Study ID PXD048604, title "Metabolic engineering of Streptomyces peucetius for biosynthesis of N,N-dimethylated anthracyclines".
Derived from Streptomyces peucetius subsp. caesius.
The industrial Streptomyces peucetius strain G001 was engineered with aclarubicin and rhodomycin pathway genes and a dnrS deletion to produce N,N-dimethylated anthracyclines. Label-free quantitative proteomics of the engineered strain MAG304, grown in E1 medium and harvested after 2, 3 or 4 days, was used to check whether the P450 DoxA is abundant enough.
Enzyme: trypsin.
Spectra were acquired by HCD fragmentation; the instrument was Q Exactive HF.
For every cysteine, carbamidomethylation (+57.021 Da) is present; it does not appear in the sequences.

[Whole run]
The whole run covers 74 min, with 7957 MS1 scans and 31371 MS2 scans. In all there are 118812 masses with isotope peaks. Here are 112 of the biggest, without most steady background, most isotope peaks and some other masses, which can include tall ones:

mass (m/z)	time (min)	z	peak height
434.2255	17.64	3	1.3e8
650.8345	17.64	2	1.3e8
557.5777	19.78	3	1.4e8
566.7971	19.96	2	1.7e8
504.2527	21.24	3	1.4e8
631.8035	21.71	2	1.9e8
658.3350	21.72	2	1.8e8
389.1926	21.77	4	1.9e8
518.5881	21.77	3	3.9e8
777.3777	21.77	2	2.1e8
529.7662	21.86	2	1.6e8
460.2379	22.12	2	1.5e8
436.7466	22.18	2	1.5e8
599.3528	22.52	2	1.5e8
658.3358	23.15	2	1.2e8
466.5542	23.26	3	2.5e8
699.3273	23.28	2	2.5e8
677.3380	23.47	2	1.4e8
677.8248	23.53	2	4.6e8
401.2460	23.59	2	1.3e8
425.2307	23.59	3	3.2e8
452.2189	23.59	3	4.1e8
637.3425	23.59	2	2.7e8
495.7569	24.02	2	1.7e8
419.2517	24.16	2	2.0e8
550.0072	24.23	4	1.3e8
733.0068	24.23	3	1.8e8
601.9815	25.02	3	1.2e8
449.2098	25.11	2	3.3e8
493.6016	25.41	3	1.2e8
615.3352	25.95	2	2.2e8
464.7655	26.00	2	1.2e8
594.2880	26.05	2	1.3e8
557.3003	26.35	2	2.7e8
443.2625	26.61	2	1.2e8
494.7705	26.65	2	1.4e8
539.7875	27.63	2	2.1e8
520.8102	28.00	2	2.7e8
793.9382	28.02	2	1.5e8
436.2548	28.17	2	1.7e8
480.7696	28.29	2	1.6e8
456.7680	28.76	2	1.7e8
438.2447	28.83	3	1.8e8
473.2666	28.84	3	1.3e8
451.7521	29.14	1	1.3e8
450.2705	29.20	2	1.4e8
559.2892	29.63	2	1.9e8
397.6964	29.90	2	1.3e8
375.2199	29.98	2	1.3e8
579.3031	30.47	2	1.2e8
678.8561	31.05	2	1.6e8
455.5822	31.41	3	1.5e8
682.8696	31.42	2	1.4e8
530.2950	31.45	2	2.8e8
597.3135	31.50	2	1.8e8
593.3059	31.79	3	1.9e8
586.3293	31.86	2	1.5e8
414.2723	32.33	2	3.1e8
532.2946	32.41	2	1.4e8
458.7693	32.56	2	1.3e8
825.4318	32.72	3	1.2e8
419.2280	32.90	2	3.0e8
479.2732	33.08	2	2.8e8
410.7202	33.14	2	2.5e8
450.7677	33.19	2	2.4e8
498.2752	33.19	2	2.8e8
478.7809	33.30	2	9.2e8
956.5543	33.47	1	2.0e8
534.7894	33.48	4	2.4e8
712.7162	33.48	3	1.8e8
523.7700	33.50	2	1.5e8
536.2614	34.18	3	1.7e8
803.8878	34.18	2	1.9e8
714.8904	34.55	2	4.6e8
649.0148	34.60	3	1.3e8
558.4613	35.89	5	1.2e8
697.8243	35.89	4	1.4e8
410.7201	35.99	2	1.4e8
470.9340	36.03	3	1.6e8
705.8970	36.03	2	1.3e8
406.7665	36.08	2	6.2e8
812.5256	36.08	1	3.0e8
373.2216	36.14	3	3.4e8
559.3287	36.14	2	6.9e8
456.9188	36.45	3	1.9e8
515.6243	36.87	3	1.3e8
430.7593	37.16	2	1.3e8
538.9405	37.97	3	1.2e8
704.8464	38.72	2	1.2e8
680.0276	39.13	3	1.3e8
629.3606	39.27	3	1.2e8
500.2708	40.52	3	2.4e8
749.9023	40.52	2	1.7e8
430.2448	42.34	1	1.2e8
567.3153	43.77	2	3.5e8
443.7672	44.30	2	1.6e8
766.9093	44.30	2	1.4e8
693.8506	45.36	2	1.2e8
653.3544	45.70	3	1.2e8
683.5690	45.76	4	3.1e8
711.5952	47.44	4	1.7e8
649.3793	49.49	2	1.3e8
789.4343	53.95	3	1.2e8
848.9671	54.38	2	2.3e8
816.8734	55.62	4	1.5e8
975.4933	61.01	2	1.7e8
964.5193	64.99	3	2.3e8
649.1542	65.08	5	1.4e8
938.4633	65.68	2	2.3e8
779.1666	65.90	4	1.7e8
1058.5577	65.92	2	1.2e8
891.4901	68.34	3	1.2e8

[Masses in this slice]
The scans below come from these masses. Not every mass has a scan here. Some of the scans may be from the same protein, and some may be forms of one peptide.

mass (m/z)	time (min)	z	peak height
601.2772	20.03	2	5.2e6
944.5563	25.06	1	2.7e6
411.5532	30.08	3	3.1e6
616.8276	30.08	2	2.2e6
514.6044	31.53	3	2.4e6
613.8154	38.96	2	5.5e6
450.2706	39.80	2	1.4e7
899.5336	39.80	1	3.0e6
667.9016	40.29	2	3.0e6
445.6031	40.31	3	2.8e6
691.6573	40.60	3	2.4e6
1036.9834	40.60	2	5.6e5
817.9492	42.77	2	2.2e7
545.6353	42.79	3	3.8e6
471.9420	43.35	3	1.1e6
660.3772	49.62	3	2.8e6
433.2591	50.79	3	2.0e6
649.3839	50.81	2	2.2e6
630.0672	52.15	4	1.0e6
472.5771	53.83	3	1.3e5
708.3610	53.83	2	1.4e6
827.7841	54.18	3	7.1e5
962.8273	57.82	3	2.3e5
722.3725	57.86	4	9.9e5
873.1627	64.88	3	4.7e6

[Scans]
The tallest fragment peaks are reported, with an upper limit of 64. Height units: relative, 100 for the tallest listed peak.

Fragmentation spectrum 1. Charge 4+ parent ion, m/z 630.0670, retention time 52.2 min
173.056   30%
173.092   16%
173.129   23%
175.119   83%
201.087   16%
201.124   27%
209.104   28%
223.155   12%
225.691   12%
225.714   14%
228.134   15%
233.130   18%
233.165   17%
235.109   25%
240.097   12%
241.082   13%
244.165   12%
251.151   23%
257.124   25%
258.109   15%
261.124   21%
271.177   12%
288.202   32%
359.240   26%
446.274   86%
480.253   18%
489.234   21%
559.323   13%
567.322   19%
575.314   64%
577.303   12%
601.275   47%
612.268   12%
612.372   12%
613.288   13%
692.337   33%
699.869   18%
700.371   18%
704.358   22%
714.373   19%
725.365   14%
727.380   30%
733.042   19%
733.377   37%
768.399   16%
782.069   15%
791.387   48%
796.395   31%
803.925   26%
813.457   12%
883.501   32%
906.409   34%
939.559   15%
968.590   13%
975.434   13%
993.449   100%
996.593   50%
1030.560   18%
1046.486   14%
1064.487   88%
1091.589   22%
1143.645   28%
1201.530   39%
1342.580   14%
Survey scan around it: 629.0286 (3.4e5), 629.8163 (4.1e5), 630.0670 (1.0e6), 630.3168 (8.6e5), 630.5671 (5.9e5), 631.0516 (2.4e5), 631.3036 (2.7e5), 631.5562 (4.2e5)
Best candidate: GDFGTIVRENLIHASDSEESAIR selected as M+1
Match probability: 90%
Close rivals: GDFGTIVREN(deam)LIHASDSEESAIR - 5%
A deamidated peptide is hard to tell from a heavier isotope of the unmodified one.
Source protein: Nucleoside diphosphate kinase (ndk, A0ABY6I815)
Fragment ions under the best match:
y1: 175.119
y2: 288.202
y3: 359.240
y4: 446.274
y5: 575.314
y6: 704.358
y7: 791.387
y8: 906.409
y9: 993.449
y10: 1064.487
y11: 1201.530
y11(2+): 601.275
y20(3+): 733.042
y21(3+): 782.069
b2: 173.056
y2-NH3: 271.177
y9-H2O: 975.434
y10-H2O: 1046.486
internal-HA: 209.104
internal-IH-CO: 223.155
internal-NL: 228.134
internal-IH: 251.151
y20(3+) 13C: 733.377

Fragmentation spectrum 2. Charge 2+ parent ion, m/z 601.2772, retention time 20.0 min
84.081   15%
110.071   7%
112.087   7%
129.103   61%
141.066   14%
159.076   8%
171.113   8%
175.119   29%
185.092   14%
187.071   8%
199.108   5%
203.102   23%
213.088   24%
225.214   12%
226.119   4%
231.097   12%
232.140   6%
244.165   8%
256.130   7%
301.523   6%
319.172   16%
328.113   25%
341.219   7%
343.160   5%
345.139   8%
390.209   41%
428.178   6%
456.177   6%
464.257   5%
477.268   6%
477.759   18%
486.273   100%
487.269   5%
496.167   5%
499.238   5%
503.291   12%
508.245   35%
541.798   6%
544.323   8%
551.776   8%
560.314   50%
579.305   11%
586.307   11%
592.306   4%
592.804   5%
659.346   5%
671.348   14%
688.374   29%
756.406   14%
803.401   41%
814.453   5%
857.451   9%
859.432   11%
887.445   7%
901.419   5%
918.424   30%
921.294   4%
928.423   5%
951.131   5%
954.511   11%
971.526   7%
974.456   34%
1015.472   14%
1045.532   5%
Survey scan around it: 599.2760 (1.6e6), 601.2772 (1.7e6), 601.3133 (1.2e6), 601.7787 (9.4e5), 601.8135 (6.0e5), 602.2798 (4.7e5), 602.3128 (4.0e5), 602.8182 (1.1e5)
Best candidate: ADPDDQGIASGR
Match probability: 99%
Source protein: Sugar-binding domain-containing protein (OGH68_05990, A0ABY6IHC4)
Fragment ions:
y1: 175.119
y2: 232.140
y3: 319.172
y4: 390.209
y5: 503.291
y6: 560.314
y7: 688.374
y8: 803.401
y9: 918.424
y10: 1015.472
y10(2+): 508.245
b2: 187.071
y5-NH3: 486.273
y7-NH3: 671.348
y10-H2O(2+): 499.238
b5-H2O: 496.167
a2: 159.076
a3: 256.130
internal-GI: 171.113
internal-DP-CO: 185.092
internal-DP: 213.088
internal-DPD: 328.113
Imm-R-NH3: 112.087

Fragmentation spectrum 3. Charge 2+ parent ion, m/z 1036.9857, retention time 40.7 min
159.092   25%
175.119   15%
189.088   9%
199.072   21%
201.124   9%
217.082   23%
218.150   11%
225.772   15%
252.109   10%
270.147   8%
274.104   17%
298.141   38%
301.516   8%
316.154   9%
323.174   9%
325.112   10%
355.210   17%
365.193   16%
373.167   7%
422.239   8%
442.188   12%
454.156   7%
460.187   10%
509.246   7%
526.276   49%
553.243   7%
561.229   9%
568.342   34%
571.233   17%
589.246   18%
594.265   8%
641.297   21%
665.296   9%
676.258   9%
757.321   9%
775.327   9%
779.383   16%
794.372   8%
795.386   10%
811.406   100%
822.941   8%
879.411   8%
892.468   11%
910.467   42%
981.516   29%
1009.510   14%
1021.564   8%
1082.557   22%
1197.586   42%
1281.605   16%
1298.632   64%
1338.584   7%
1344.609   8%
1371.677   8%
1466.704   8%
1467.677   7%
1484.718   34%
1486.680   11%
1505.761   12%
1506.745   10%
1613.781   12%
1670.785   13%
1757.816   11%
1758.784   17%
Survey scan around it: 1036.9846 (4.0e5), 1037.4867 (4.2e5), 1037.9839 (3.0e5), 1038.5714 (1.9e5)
Best candidate: DTVSGEWTDTAVGLDGNHAK
Match probability: 99%
Fragment ions:
y2: 218.150
y3: 355.210
y5: 526.276
y6: 641.297
y8: 811.406
y9: 910.467
y10: 981.516
y11: 1082.557
y12: 1197.586
y13: 1298.632
y14: 1484.718
y16: 1670.785
y17: 1757.816
y17(2+): 879.411
b2: 217.082
b3: 316.154
b6: 589.246
b7: 775.327
y2-NH3: 201.124
y5-NH3: 509.246
y8-NH3: 794.372
y9-H2O: 892.468
y13-NH3: 1281.605
y14-H2O: 1466.704
y14-NH3: 1467.677
b2-H2O: 199.072
b3-H2O: 298.141
b5-H2O: 442.188
b6-H2O: 571.233
b7-H2O: 757.321
a2: 189.088
internal-NH: 252.109
internal-SGE: 274.104
Imm-W: 159.092

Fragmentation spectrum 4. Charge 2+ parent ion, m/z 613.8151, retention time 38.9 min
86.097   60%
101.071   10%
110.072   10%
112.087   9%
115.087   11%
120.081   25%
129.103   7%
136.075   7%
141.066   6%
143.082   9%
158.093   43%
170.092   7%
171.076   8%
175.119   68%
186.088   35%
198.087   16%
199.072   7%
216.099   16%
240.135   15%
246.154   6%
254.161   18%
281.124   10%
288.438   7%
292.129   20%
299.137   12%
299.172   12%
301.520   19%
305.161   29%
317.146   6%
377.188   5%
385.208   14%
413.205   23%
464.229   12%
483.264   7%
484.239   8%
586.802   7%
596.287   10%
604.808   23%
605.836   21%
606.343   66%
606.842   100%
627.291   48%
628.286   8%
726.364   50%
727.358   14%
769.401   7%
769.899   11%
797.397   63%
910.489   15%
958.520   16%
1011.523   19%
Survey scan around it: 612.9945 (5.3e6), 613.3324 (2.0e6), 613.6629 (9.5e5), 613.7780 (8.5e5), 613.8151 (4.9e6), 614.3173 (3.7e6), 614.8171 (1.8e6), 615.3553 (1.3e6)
Best candidate: QSTLAVYSMAR
Match probability: 99%
Fragment ions:
y1: 175.119
y2: 246.154
y4: 464.229
y5: 627.291
y6: 726.364
y7: 797.397
y8: 910.489
y9: 1011.523
b2: 216.099
b3: 317.146
y1-NH3: 158.093
b2-H2O: 198.087
b2-NH3: 199.072
b3-H2O: 299.137
b4-NH3: 413.205
b5-NH3: 484.239
a1: 101.071
precursor-H2O(2+): 604.808
Imm-L/I: 86.097
Imm-R-NH3: 112.087
Imm-Y: 136.075

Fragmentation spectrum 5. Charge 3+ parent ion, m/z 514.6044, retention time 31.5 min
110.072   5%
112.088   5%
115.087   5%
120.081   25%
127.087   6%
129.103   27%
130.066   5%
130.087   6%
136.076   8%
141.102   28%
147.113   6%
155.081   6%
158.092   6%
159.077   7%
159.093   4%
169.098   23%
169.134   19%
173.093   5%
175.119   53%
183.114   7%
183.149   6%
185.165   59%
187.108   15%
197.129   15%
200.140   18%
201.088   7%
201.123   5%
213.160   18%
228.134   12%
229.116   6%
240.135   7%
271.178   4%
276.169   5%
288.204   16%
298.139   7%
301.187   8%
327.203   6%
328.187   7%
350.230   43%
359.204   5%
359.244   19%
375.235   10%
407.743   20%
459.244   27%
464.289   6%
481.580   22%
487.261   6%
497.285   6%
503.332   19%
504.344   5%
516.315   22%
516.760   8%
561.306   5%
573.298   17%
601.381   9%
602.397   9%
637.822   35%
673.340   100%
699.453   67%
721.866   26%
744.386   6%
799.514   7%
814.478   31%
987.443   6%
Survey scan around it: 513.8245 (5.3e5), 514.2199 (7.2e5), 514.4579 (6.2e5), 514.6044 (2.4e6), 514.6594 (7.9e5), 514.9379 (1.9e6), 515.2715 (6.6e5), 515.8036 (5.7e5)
Best candidate: VPAELDAERSDALR
Match probability: 99%
Source protein: Sugar-binding domain-containing protein (OGH68_05990, A0ABY6IHC4)
Fragment ions:
y1: 175.119
y2: 288.204
y3: 359.244
y5: 561.306
y6(2+): 359.204
y8(2+): 459.244
y9(2+): 516.760
y10(2+): 573.298
y11(2+): 637.822
y12(2+): 673.340
y13(2+): 721.866
y13(3+): 481.580
b2: 197.129
y1-NH3: 158.092
y2-NH3: 271.178
a2: 169.134
internal-PAE: 298.139
Imm-R-NH3: 112.088

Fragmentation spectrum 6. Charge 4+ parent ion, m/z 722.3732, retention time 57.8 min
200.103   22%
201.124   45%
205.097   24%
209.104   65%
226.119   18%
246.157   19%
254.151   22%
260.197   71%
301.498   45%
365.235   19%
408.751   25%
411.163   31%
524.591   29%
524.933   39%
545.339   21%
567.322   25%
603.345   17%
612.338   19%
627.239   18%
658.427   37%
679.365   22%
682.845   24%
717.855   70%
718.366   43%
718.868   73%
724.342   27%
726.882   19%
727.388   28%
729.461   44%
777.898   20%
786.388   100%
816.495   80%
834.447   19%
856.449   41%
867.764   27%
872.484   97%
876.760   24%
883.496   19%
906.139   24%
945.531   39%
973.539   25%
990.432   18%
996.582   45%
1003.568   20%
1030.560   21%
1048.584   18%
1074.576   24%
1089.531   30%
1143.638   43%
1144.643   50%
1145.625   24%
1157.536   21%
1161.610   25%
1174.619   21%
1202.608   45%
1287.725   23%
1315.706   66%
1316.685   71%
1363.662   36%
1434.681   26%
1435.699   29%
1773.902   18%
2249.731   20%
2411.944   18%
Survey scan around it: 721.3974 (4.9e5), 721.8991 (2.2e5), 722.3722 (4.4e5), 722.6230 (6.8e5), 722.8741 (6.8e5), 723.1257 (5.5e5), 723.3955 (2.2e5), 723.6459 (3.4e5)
Best candidate: GDFGTIVRENLIHASDSEESAIRELK
Match probability: 99%
Source protein: Nucleoside diphosphate kinase (ndk, A0ABY6I815)
Fragment ions:
y2: 260.197
y4: 545.339
y5: 658.427
y6: 729.461
y6(2+): 365.235
y7: 816.495
y7(2+): 408.751
y8: 945.531
y9: 1074.576
y10: 1161.610
y12: 1363.662
y13: 1434.681
y13(2+): 717.855
y14(2+): 786.388
y14(3+): 524.591
y23(3+): 856.449
b10: 1089.531
b11: 1202.608
b12: 1315.706
b13(2+): 726.882
b13-NH3(2+): 718.366
a11: 1174.619
internal-FG: 205.097
internal-HA: 209.104
internal-HASD: 411.163
b13-NH3(2+) 13C: 718.868
b13(2+) 13C: 727.388

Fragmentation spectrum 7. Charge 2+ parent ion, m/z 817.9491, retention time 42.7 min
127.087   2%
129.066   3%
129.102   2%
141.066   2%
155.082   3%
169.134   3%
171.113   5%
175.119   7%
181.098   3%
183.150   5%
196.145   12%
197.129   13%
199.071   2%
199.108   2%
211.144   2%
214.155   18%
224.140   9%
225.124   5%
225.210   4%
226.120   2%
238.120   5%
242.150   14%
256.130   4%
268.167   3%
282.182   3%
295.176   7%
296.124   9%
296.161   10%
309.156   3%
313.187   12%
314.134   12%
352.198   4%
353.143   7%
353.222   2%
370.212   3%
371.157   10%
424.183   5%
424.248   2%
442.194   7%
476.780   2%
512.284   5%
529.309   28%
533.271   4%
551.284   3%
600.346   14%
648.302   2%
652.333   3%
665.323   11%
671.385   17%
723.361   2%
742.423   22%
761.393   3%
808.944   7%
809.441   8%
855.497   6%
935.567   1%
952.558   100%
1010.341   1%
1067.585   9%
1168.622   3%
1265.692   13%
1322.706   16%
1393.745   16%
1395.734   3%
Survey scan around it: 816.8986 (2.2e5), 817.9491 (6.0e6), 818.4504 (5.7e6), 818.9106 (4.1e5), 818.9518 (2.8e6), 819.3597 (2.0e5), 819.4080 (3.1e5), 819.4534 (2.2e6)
Best candidate: QLAGPTDPIAAAPGSIR
Match probability: 99%
Source protein: Nucleoside diphosphate kinase (ndk, A0ABY6I815)
Fragment ions:
y1: 175.119
y5: 529.309
y6: 600.346
y7: 671.385
y8: 742.423
y9: 855.497
y10: 952.558
y10(2+): 476.780
y11: 1067.585
y12: 1168.622
y13: 1265.692
y14: 1322.706
y15: 1393.745
b2: 242.150
b3: 313.187
b4: 370.212
y5-NH3: 512.284
b2-H2O: 224.140
b2-NH3: 225.124
b3-H2O: 295.176
b3-NH3: 296.161
b4-H2O: 352.198
b6-NH3: 551.284
b7-H2O: 665.323
a2: 214.155
precursor-H2O(2+): 808.944
precursor-NH3(2+): 809.441
internal-GP-CO: 127.087
internal-AG: 129.066
internal-GP: 155.082
internal-PT-CO: 171.113
internal-PT-H2O: 181.098
internal-PI-CO: 183.150
internal-PT: 199.108
internal-PI: 211.144
internal-AGP: 226.120
internal-GPT-H2O: 238.120
internal-GPT: 256.130
internal-PIA: 282.182
internal-PTD-H2O: 296.124
internal-PTD: 314.134
internal-GPTD: 371.157

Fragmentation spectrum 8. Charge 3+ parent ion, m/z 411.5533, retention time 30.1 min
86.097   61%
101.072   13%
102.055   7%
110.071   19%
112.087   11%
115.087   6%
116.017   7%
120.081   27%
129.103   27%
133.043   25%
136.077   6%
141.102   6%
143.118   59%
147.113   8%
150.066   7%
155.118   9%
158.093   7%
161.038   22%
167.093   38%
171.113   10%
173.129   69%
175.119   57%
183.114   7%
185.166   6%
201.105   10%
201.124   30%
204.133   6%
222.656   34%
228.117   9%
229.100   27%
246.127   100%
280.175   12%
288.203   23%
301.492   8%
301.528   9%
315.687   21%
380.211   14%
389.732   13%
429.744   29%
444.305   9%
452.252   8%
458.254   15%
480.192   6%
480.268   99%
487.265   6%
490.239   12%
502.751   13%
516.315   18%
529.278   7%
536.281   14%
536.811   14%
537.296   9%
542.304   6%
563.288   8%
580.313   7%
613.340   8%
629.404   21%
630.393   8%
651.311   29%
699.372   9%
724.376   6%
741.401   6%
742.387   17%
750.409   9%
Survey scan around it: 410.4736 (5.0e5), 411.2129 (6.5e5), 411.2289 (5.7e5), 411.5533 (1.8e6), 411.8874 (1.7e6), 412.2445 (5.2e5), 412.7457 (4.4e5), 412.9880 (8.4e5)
Best candidate: CITVEADRLR
Match probability: 99%
Source protein: Sugar-binding domain-containing protein (OGH68_05990, A0ABY6IHC4)
Fragment ions:
y1: 175.119
y2: 288.203
y3: 444.305
y3(2+): 222.656
y5(2+): 315.687
y6(2+): 380.211
y7(2+): 429.744
y8(2+): 480.268
y9(2+): 536.811
y1-NH3: 158.093
y4-NH3: 542.304
y5-NH3: 613.340
y6-H2O: 741.401
y6-NH3: 742.387
a1: 133.043
a2: 246.127
internal-TV-CO: 173.129
internal-TV-H2O: 183.114
internal-TV: 201.124
Imm-L/I: 86.097
Imm-E: 102.055
Imm-R-NH3: 112.087

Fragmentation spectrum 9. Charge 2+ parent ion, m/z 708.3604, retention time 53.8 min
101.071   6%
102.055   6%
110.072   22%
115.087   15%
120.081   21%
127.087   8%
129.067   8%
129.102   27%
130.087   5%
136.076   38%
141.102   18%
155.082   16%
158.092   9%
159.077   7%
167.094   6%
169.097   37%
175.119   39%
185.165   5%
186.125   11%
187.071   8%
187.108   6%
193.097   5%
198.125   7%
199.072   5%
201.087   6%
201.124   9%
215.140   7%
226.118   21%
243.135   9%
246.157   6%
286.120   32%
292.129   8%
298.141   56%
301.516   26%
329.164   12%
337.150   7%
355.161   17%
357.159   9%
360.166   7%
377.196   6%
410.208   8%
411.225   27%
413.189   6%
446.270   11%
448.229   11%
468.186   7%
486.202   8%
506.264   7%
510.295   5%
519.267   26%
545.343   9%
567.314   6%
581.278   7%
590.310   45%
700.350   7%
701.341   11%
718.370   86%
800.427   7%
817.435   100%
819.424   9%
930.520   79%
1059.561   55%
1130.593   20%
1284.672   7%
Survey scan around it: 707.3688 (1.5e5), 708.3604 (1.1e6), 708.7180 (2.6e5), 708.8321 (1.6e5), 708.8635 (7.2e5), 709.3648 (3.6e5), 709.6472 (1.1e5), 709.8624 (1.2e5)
Best candidate: MGPAELVQAAAMAR
Match probability: 99%
Source protein: Sugar-binding domain-containing protein (OGH68_05990, A0ABY6IHC4)
Fragment ions:
y1: 175.119
y2: 246.157
y3: 377.196
y4: 448.229
y5: 519.267
y6: 590.310
y7: 718.370
y8: 817.435
y9: 930.520
y10: 1059.561
y11: 1130.593
y13: 1284.672
b3: 286.120
b4: 357.159
b5: 486.202
y1-NH3: 158.092
y3-NH3: 360.166
y7-NH3: 701.341
b5-H2O: 468.186
b6-H2O: 581.278
a4: 329.164
internal-GP-CO: 127.087
internal-PA-CO: 141.102
internal-GP: 155.082
internal-PA: 169.097
internal-AE: 201.087
internal-EL-CO: 215.140
internal-GPA: 226.118
internal-EL: 243.135
internal-PAE: 298.141
internal-GPAE: 355.161
internal-PAEL: 411.225
internal-PAELV: 510.295
Imm-Q: 101.071
Imm-E: 102.055

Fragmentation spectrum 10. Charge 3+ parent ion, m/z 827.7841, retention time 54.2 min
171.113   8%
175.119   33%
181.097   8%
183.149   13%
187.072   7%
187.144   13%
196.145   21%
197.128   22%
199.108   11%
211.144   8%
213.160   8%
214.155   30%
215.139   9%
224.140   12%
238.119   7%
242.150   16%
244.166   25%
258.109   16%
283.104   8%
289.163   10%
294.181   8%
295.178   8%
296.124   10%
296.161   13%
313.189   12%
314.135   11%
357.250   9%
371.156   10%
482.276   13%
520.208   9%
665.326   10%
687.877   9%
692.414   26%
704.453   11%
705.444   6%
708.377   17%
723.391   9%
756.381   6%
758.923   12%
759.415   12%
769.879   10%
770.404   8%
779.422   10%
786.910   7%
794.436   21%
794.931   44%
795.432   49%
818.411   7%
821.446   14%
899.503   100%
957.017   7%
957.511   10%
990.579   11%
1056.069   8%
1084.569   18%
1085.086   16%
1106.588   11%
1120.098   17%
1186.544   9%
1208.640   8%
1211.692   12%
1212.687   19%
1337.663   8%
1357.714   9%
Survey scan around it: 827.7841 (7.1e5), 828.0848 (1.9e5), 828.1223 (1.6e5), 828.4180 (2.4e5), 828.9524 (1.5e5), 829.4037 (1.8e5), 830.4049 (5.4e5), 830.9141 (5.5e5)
Best candidate: QLAGPTDPIAAAPGSIRGDFGTIVR selected as M+1
Match probability: 90%
Source protein: Nucleoside diphosphate kinase (ndk, A0ABY6I815)
Fragment ions:
y1: 175.119
y6: 692.414
y13(2+): 687.877
y14(2+): 723.391
y15(2+): 758.923
y16(2+): 794.436
y18(2+): 899.503
y19(2+): 957.017
y21(2+): 1056.069
y22(2+): 1084.569
y23(2+): 1120.098
b2: 242.150
b3: 313.189
b12: 1106.588
y13-NH3: 1357.714
b2-H2O: 224.140
b3-H2O: 295.178
b3-NH3: 296.161
b7-H2O: 665.326
a2: 214.155
precursor-H2O(3+): 821.446
internal-PT-CO: 171.113
internal-PT-H2O: 181.097
internal-PI-CO: 183.149
internal-TI-CO: 187.144
internal-TI-H2O: 197.128
internal-PT: 199.108
internal-PI: 211.144
internal-IV: 213.160
internal-TI: 215.139
internal-PTD-H2O: 296.124
internal-PTD: 314.135
internal-GPTD: 371.156
y16(2+) 13C: 794.931
y16(2+) 13C2: 795.432
y19(2+) 13C: 957.511

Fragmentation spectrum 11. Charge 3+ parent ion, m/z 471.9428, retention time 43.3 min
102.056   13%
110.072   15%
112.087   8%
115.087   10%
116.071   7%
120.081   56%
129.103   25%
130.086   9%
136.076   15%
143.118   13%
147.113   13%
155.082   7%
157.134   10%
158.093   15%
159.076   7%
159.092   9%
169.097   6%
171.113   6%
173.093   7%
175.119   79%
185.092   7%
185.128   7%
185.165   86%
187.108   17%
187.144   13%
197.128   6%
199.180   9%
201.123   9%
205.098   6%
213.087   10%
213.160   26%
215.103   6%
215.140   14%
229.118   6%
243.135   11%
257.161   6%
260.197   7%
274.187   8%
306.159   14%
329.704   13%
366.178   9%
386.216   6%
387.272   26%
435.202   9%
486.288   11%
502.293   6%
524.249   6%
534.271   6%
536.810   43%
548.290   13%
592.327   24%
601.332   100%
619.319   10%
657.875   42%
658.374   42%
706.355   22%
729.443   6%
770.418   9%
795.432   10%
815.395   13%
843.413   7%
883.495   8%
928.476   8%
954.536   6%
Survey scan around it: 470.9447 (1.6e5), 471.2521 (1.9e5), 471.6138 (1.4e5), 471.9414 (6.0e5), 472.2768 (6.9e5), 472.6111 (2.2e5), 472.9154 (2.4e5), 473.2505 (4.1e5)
Best candidate: VLETALERDLVR
Match probability: 99%
Source protein: Sugar-binding domain-containing protein (OGH68_05990, A0ABY6IHC4)
Fragment ions:
y1: 175.119
y2: 274.187
y3: 387.272
y5(2+): 329.704
y8(2+): 486.288
y9(2+): 536.810
y10(2+): 601.332
y11(2+): 657.875
b2: 213.160
y1-NH3: 158.093
y2-NH3: 257.161
y6-NH3: 770.418
y7-NH3: 883.495
y8-NH3: 954.536
y10-H2O(2+): 592.327
a2: 185.165
internal-TA-H2O: 155.082
internal-AL-CO: 157.134
internal-TA: 173.093
internal-AL: 185.128
internal-DL-CO: 201.123
internal-LE-CO: 215.140
internal-DL: 229.118
internal-LE: 243.135
Imm-E: 102.056
Imm-R-NH3: 112.087
y11(2+) 13C: 658.374

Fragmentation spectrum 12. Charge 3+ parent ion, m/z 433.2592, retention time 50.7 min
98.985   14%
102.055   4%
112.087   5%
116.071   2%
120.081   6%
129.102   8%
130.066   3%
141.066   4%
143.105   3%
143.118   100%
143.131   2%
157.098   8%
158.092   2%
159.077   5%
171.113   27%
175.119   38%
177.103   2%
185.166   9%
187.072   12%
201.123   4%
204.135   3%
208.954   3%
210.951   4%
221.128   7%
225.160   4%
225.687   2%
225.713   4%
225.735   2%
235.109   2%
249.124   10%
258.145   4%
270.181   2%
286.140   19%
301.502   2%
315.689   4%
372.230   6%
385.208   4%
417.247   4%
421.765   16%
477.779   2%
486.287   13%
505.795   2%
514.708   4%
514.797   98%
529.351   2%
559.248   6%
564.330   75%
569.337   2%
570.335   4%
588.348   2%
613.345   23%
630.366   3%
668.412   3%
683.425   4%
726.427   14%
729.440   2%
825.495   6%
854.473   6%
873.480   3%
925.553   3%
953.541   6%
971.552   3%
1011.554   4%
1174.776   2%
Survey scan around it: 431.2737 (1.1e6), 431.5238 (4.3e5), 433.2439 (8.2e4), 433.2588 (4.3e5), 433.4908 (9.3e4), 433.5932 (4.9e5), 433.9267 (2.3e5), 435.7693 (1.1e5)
Best candidate: GLVGEVIGRIER
Match probability: 99%
Source protein: Nucleoside diphosphate kinase (ndk, A0ABY6I815)
Fragment ions:
y1: 175.119
y3: 417.247
y5: 630.366
y5(2+): 315.689
y6(2+): 372.230
y7(2+): 421.765
y8(2+): 486.287
y9(2+): 514.797
y10(2+): 564.330
b2: 171.113
b3: 270.181
y1-NH3: 158.092
y5-NH3: 613.345
y6-NH3: 726.427
y7-NH3: 825.495
y9-NH3: 1011.554
y9-H2O(2+): 505.795
a2: 143.118
internal-VG-CO: 129.102
internal-VG: 157.098
internal-GE-CO: 159.077
internal-GE: 187.072
internal-VGE: 286.140
internal-VGEV: 385.208
Imm-E: 102.055
Imm-R-NH3: 112.087

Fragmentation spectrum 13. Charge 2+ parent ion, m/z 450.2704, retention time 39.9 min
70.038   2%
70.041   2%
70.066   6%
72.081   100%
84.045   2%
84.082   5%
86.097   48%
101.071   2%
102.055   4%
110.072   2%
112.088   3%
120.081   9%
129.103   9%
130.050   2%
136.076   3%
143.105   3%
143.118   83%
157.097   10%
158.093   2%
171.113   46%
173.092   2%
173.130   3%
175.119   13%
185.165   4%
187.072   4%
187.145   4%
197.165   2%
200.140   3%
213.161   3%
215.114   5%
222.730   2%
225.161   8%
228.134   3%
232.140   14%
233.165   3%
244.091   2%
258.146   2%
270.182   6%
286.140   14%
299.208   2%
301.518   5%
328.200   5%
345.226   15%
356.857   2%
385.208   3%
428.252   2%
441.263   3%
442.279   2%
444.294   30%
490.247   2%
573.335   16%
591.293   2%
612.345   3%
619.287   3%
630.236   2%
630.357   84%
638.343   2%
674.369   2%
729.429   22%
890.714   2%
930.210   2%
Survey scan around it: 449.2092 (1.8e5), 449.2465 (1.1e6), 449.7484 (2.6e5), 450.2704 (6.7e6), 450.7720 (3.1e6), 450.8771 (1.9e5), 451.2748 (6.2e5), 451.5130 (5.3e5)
Compared with scan 12, the neutral mass is about 398.23 Da lighter. Recurring here: that scan's b2, b3 and y1. Moved by the same mass: scan 12's y5 to 232.140 (y2 here).
Best candidate: GLVGEVIGR
Match probability: 99%
Source protein: Nucleoside diphosphate kinase (ndk, A0ABY6I815)
Fragment ions:
y1: 175.119
y2: 232.140
y3: 345.226
y4: 444.294
y5: 573.335
y6: 630.357
y7: 729.429
b2: 171.113
b3: 270.182
y1-NH3: 158.093
y2-NH3: 215.114
y3-NH3: 328.200
y6-H2O: 612.345
a2: 143.118
precursor-H2O(2+): 441.263
internal-VG-CO: 129.103
internal-VG: 157.097
internal-LV-CO: 185.165
internal-GE: 187.072
internal-LV: 213.161
internal-VGE: 286.140
internal-VGEV: 385.208
Imm-V: 72.081
Imm-E-H2O: 84.045
Imm-L/I: 86.097
Imm-E: 102.055
Imm-R-NH3: 112.088

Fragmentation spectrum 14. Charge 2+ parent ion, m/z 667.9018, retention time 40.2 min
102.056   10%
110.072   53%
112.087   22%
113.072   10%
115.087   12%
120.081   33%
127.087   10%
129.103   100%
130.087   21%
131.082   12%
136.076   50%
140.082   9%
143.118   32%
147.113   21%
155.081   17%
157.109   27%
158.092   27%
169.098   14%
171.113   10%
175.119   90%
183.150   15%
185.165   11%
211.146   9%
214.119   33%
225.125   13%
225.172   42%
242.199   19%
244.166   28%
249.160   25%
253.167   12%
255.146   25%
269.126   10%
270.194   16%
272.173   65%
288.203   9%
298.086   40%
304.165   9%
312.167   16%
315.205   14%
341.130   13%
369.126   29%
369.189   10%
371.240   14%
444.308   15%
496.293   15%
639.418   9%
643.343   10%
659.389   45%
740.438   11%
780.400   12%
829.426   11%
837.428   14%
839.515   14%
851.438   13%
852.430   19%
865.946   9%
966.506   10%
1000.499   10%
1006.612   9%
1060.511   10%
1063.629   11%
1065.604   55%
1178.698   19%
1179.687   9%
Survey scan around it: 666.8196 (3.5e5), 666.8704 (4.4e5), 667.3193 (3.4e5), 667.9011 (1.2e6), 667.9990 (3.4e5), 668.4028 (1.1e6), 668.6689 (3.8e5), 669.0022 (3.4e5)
Best candidate: RIPEVVAIAGGPR
Match probability: 99%
Source protein: Sugar-binding domain-containing protein (OGH68_05990, A0ABY6IHC4)
Fragment ions:
y1: 175.119
y2: 272.173
y8: 740.438
y9: 839.515
y11: 1065.604
y12: 1178.698
b2: 270.194
b4: 496.293
b10: 1006.612
b11: 1063.629
y1-H2O: 157.109
y1-NH3: 158.092
y2-NH3: 255.146
y3-NH3: 312.167
y4-NH3: 369.189
b2-NH3: 253.167
a2: 242.199
precursor-NH3(2+): 659.389
Imm-E: 102.056
Imm-R-NH3: 112.087

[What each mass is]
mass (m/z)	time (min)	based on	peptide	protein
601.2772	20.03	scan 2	ADPDDQGIASGR	Sugar-binding domain-containing protein (A0ABY6IHC4)
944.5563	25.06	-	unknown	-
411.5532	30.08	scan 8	CITVEADRLR	Sugar-binding domain-containing protein (A0ABY6IHC4)
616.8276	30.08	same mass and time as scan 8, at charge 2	CITVEADRLR	Sugar-binding domain-containing protein (A0ABY6IHC4)
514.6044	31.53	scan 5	VPAELDAERSDALR	Sugar-binding domain-containing protein (A0ABY6IHC4)
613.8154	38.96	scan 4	QSTLAVYSMAR	-
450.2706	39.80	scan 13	GLVGEVIGR	ndk
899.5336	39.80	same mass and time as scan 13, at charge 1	GLVGEVIGR	ndk
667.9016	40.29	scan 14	RIPEVVAIAGGPR	Sugar-binding domain-containing protein (A0ABY6IHC4)
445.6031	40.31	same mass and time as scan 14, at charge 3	RIPEVVAIAGGPR	Sugar-binding domain-containing protein (A0ABY6IHC4)
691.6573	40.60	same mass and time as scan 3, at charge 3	DTVSGEWTDTAVGLDGNHAK	-
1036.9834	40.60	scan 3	DTVSGEWTDTAVGLDGNHAK	-
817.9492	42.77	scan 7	QLAGPTDPIAAAPGSIR	ndk
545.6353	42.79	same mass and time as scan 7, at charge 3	QLAGPTDPIAAAPGSIR	ndk
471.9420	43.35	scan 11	VLETALERDLVR	Sugar-binding domain-containing protein (A0ABY6IHC4)
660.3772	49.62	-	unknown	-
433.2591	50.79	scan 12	GLVGEVIGRIER	ndk
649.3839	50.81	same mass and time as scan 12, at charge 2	GLVGEVIGRIER	ndk
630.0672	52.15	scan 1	GDFGTIVRENLIHASDSEESAIR selected as M+1	ndk
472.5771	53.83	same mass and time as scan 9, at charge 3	MGPAELVQAAAMAR	Sugar-binding domain-containing protein (A0ABY6IHC4)
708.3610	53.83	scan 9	MGPAELVQAAAMAR	Sugar-binding domain-containing protein (A0ABY6IHC4)
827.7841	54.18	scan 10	QLAGPTDPIAAAPGSIRGDFGTIVR selected as M+1	ndk
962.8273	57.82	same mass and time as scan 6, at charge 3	GDFGTIVRENLIHASDSEESAIRELK	ndk
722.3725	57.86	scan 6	GDFGTIVRENLIHASDSEESAIRELK	ndk
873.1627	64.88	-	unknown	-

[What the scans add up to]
- Scans 1, 6, 7, 10, 12 and 13: 6 peptides of Nucleoside diphosphate kinase (ndk, A0ABY6I815). These scans cover residues 17-28 and 88-130 of its 137 residues.
- Scans 2, 5, 8, 9, 11 and 14: 6 peptides of Sugar-binding domain-containing protein (OGH68_05990, A0ABY6IHC4). These scans cover residues 1-14, 40-51, 56-69, 260-282 and 323-334 of its 334 residues.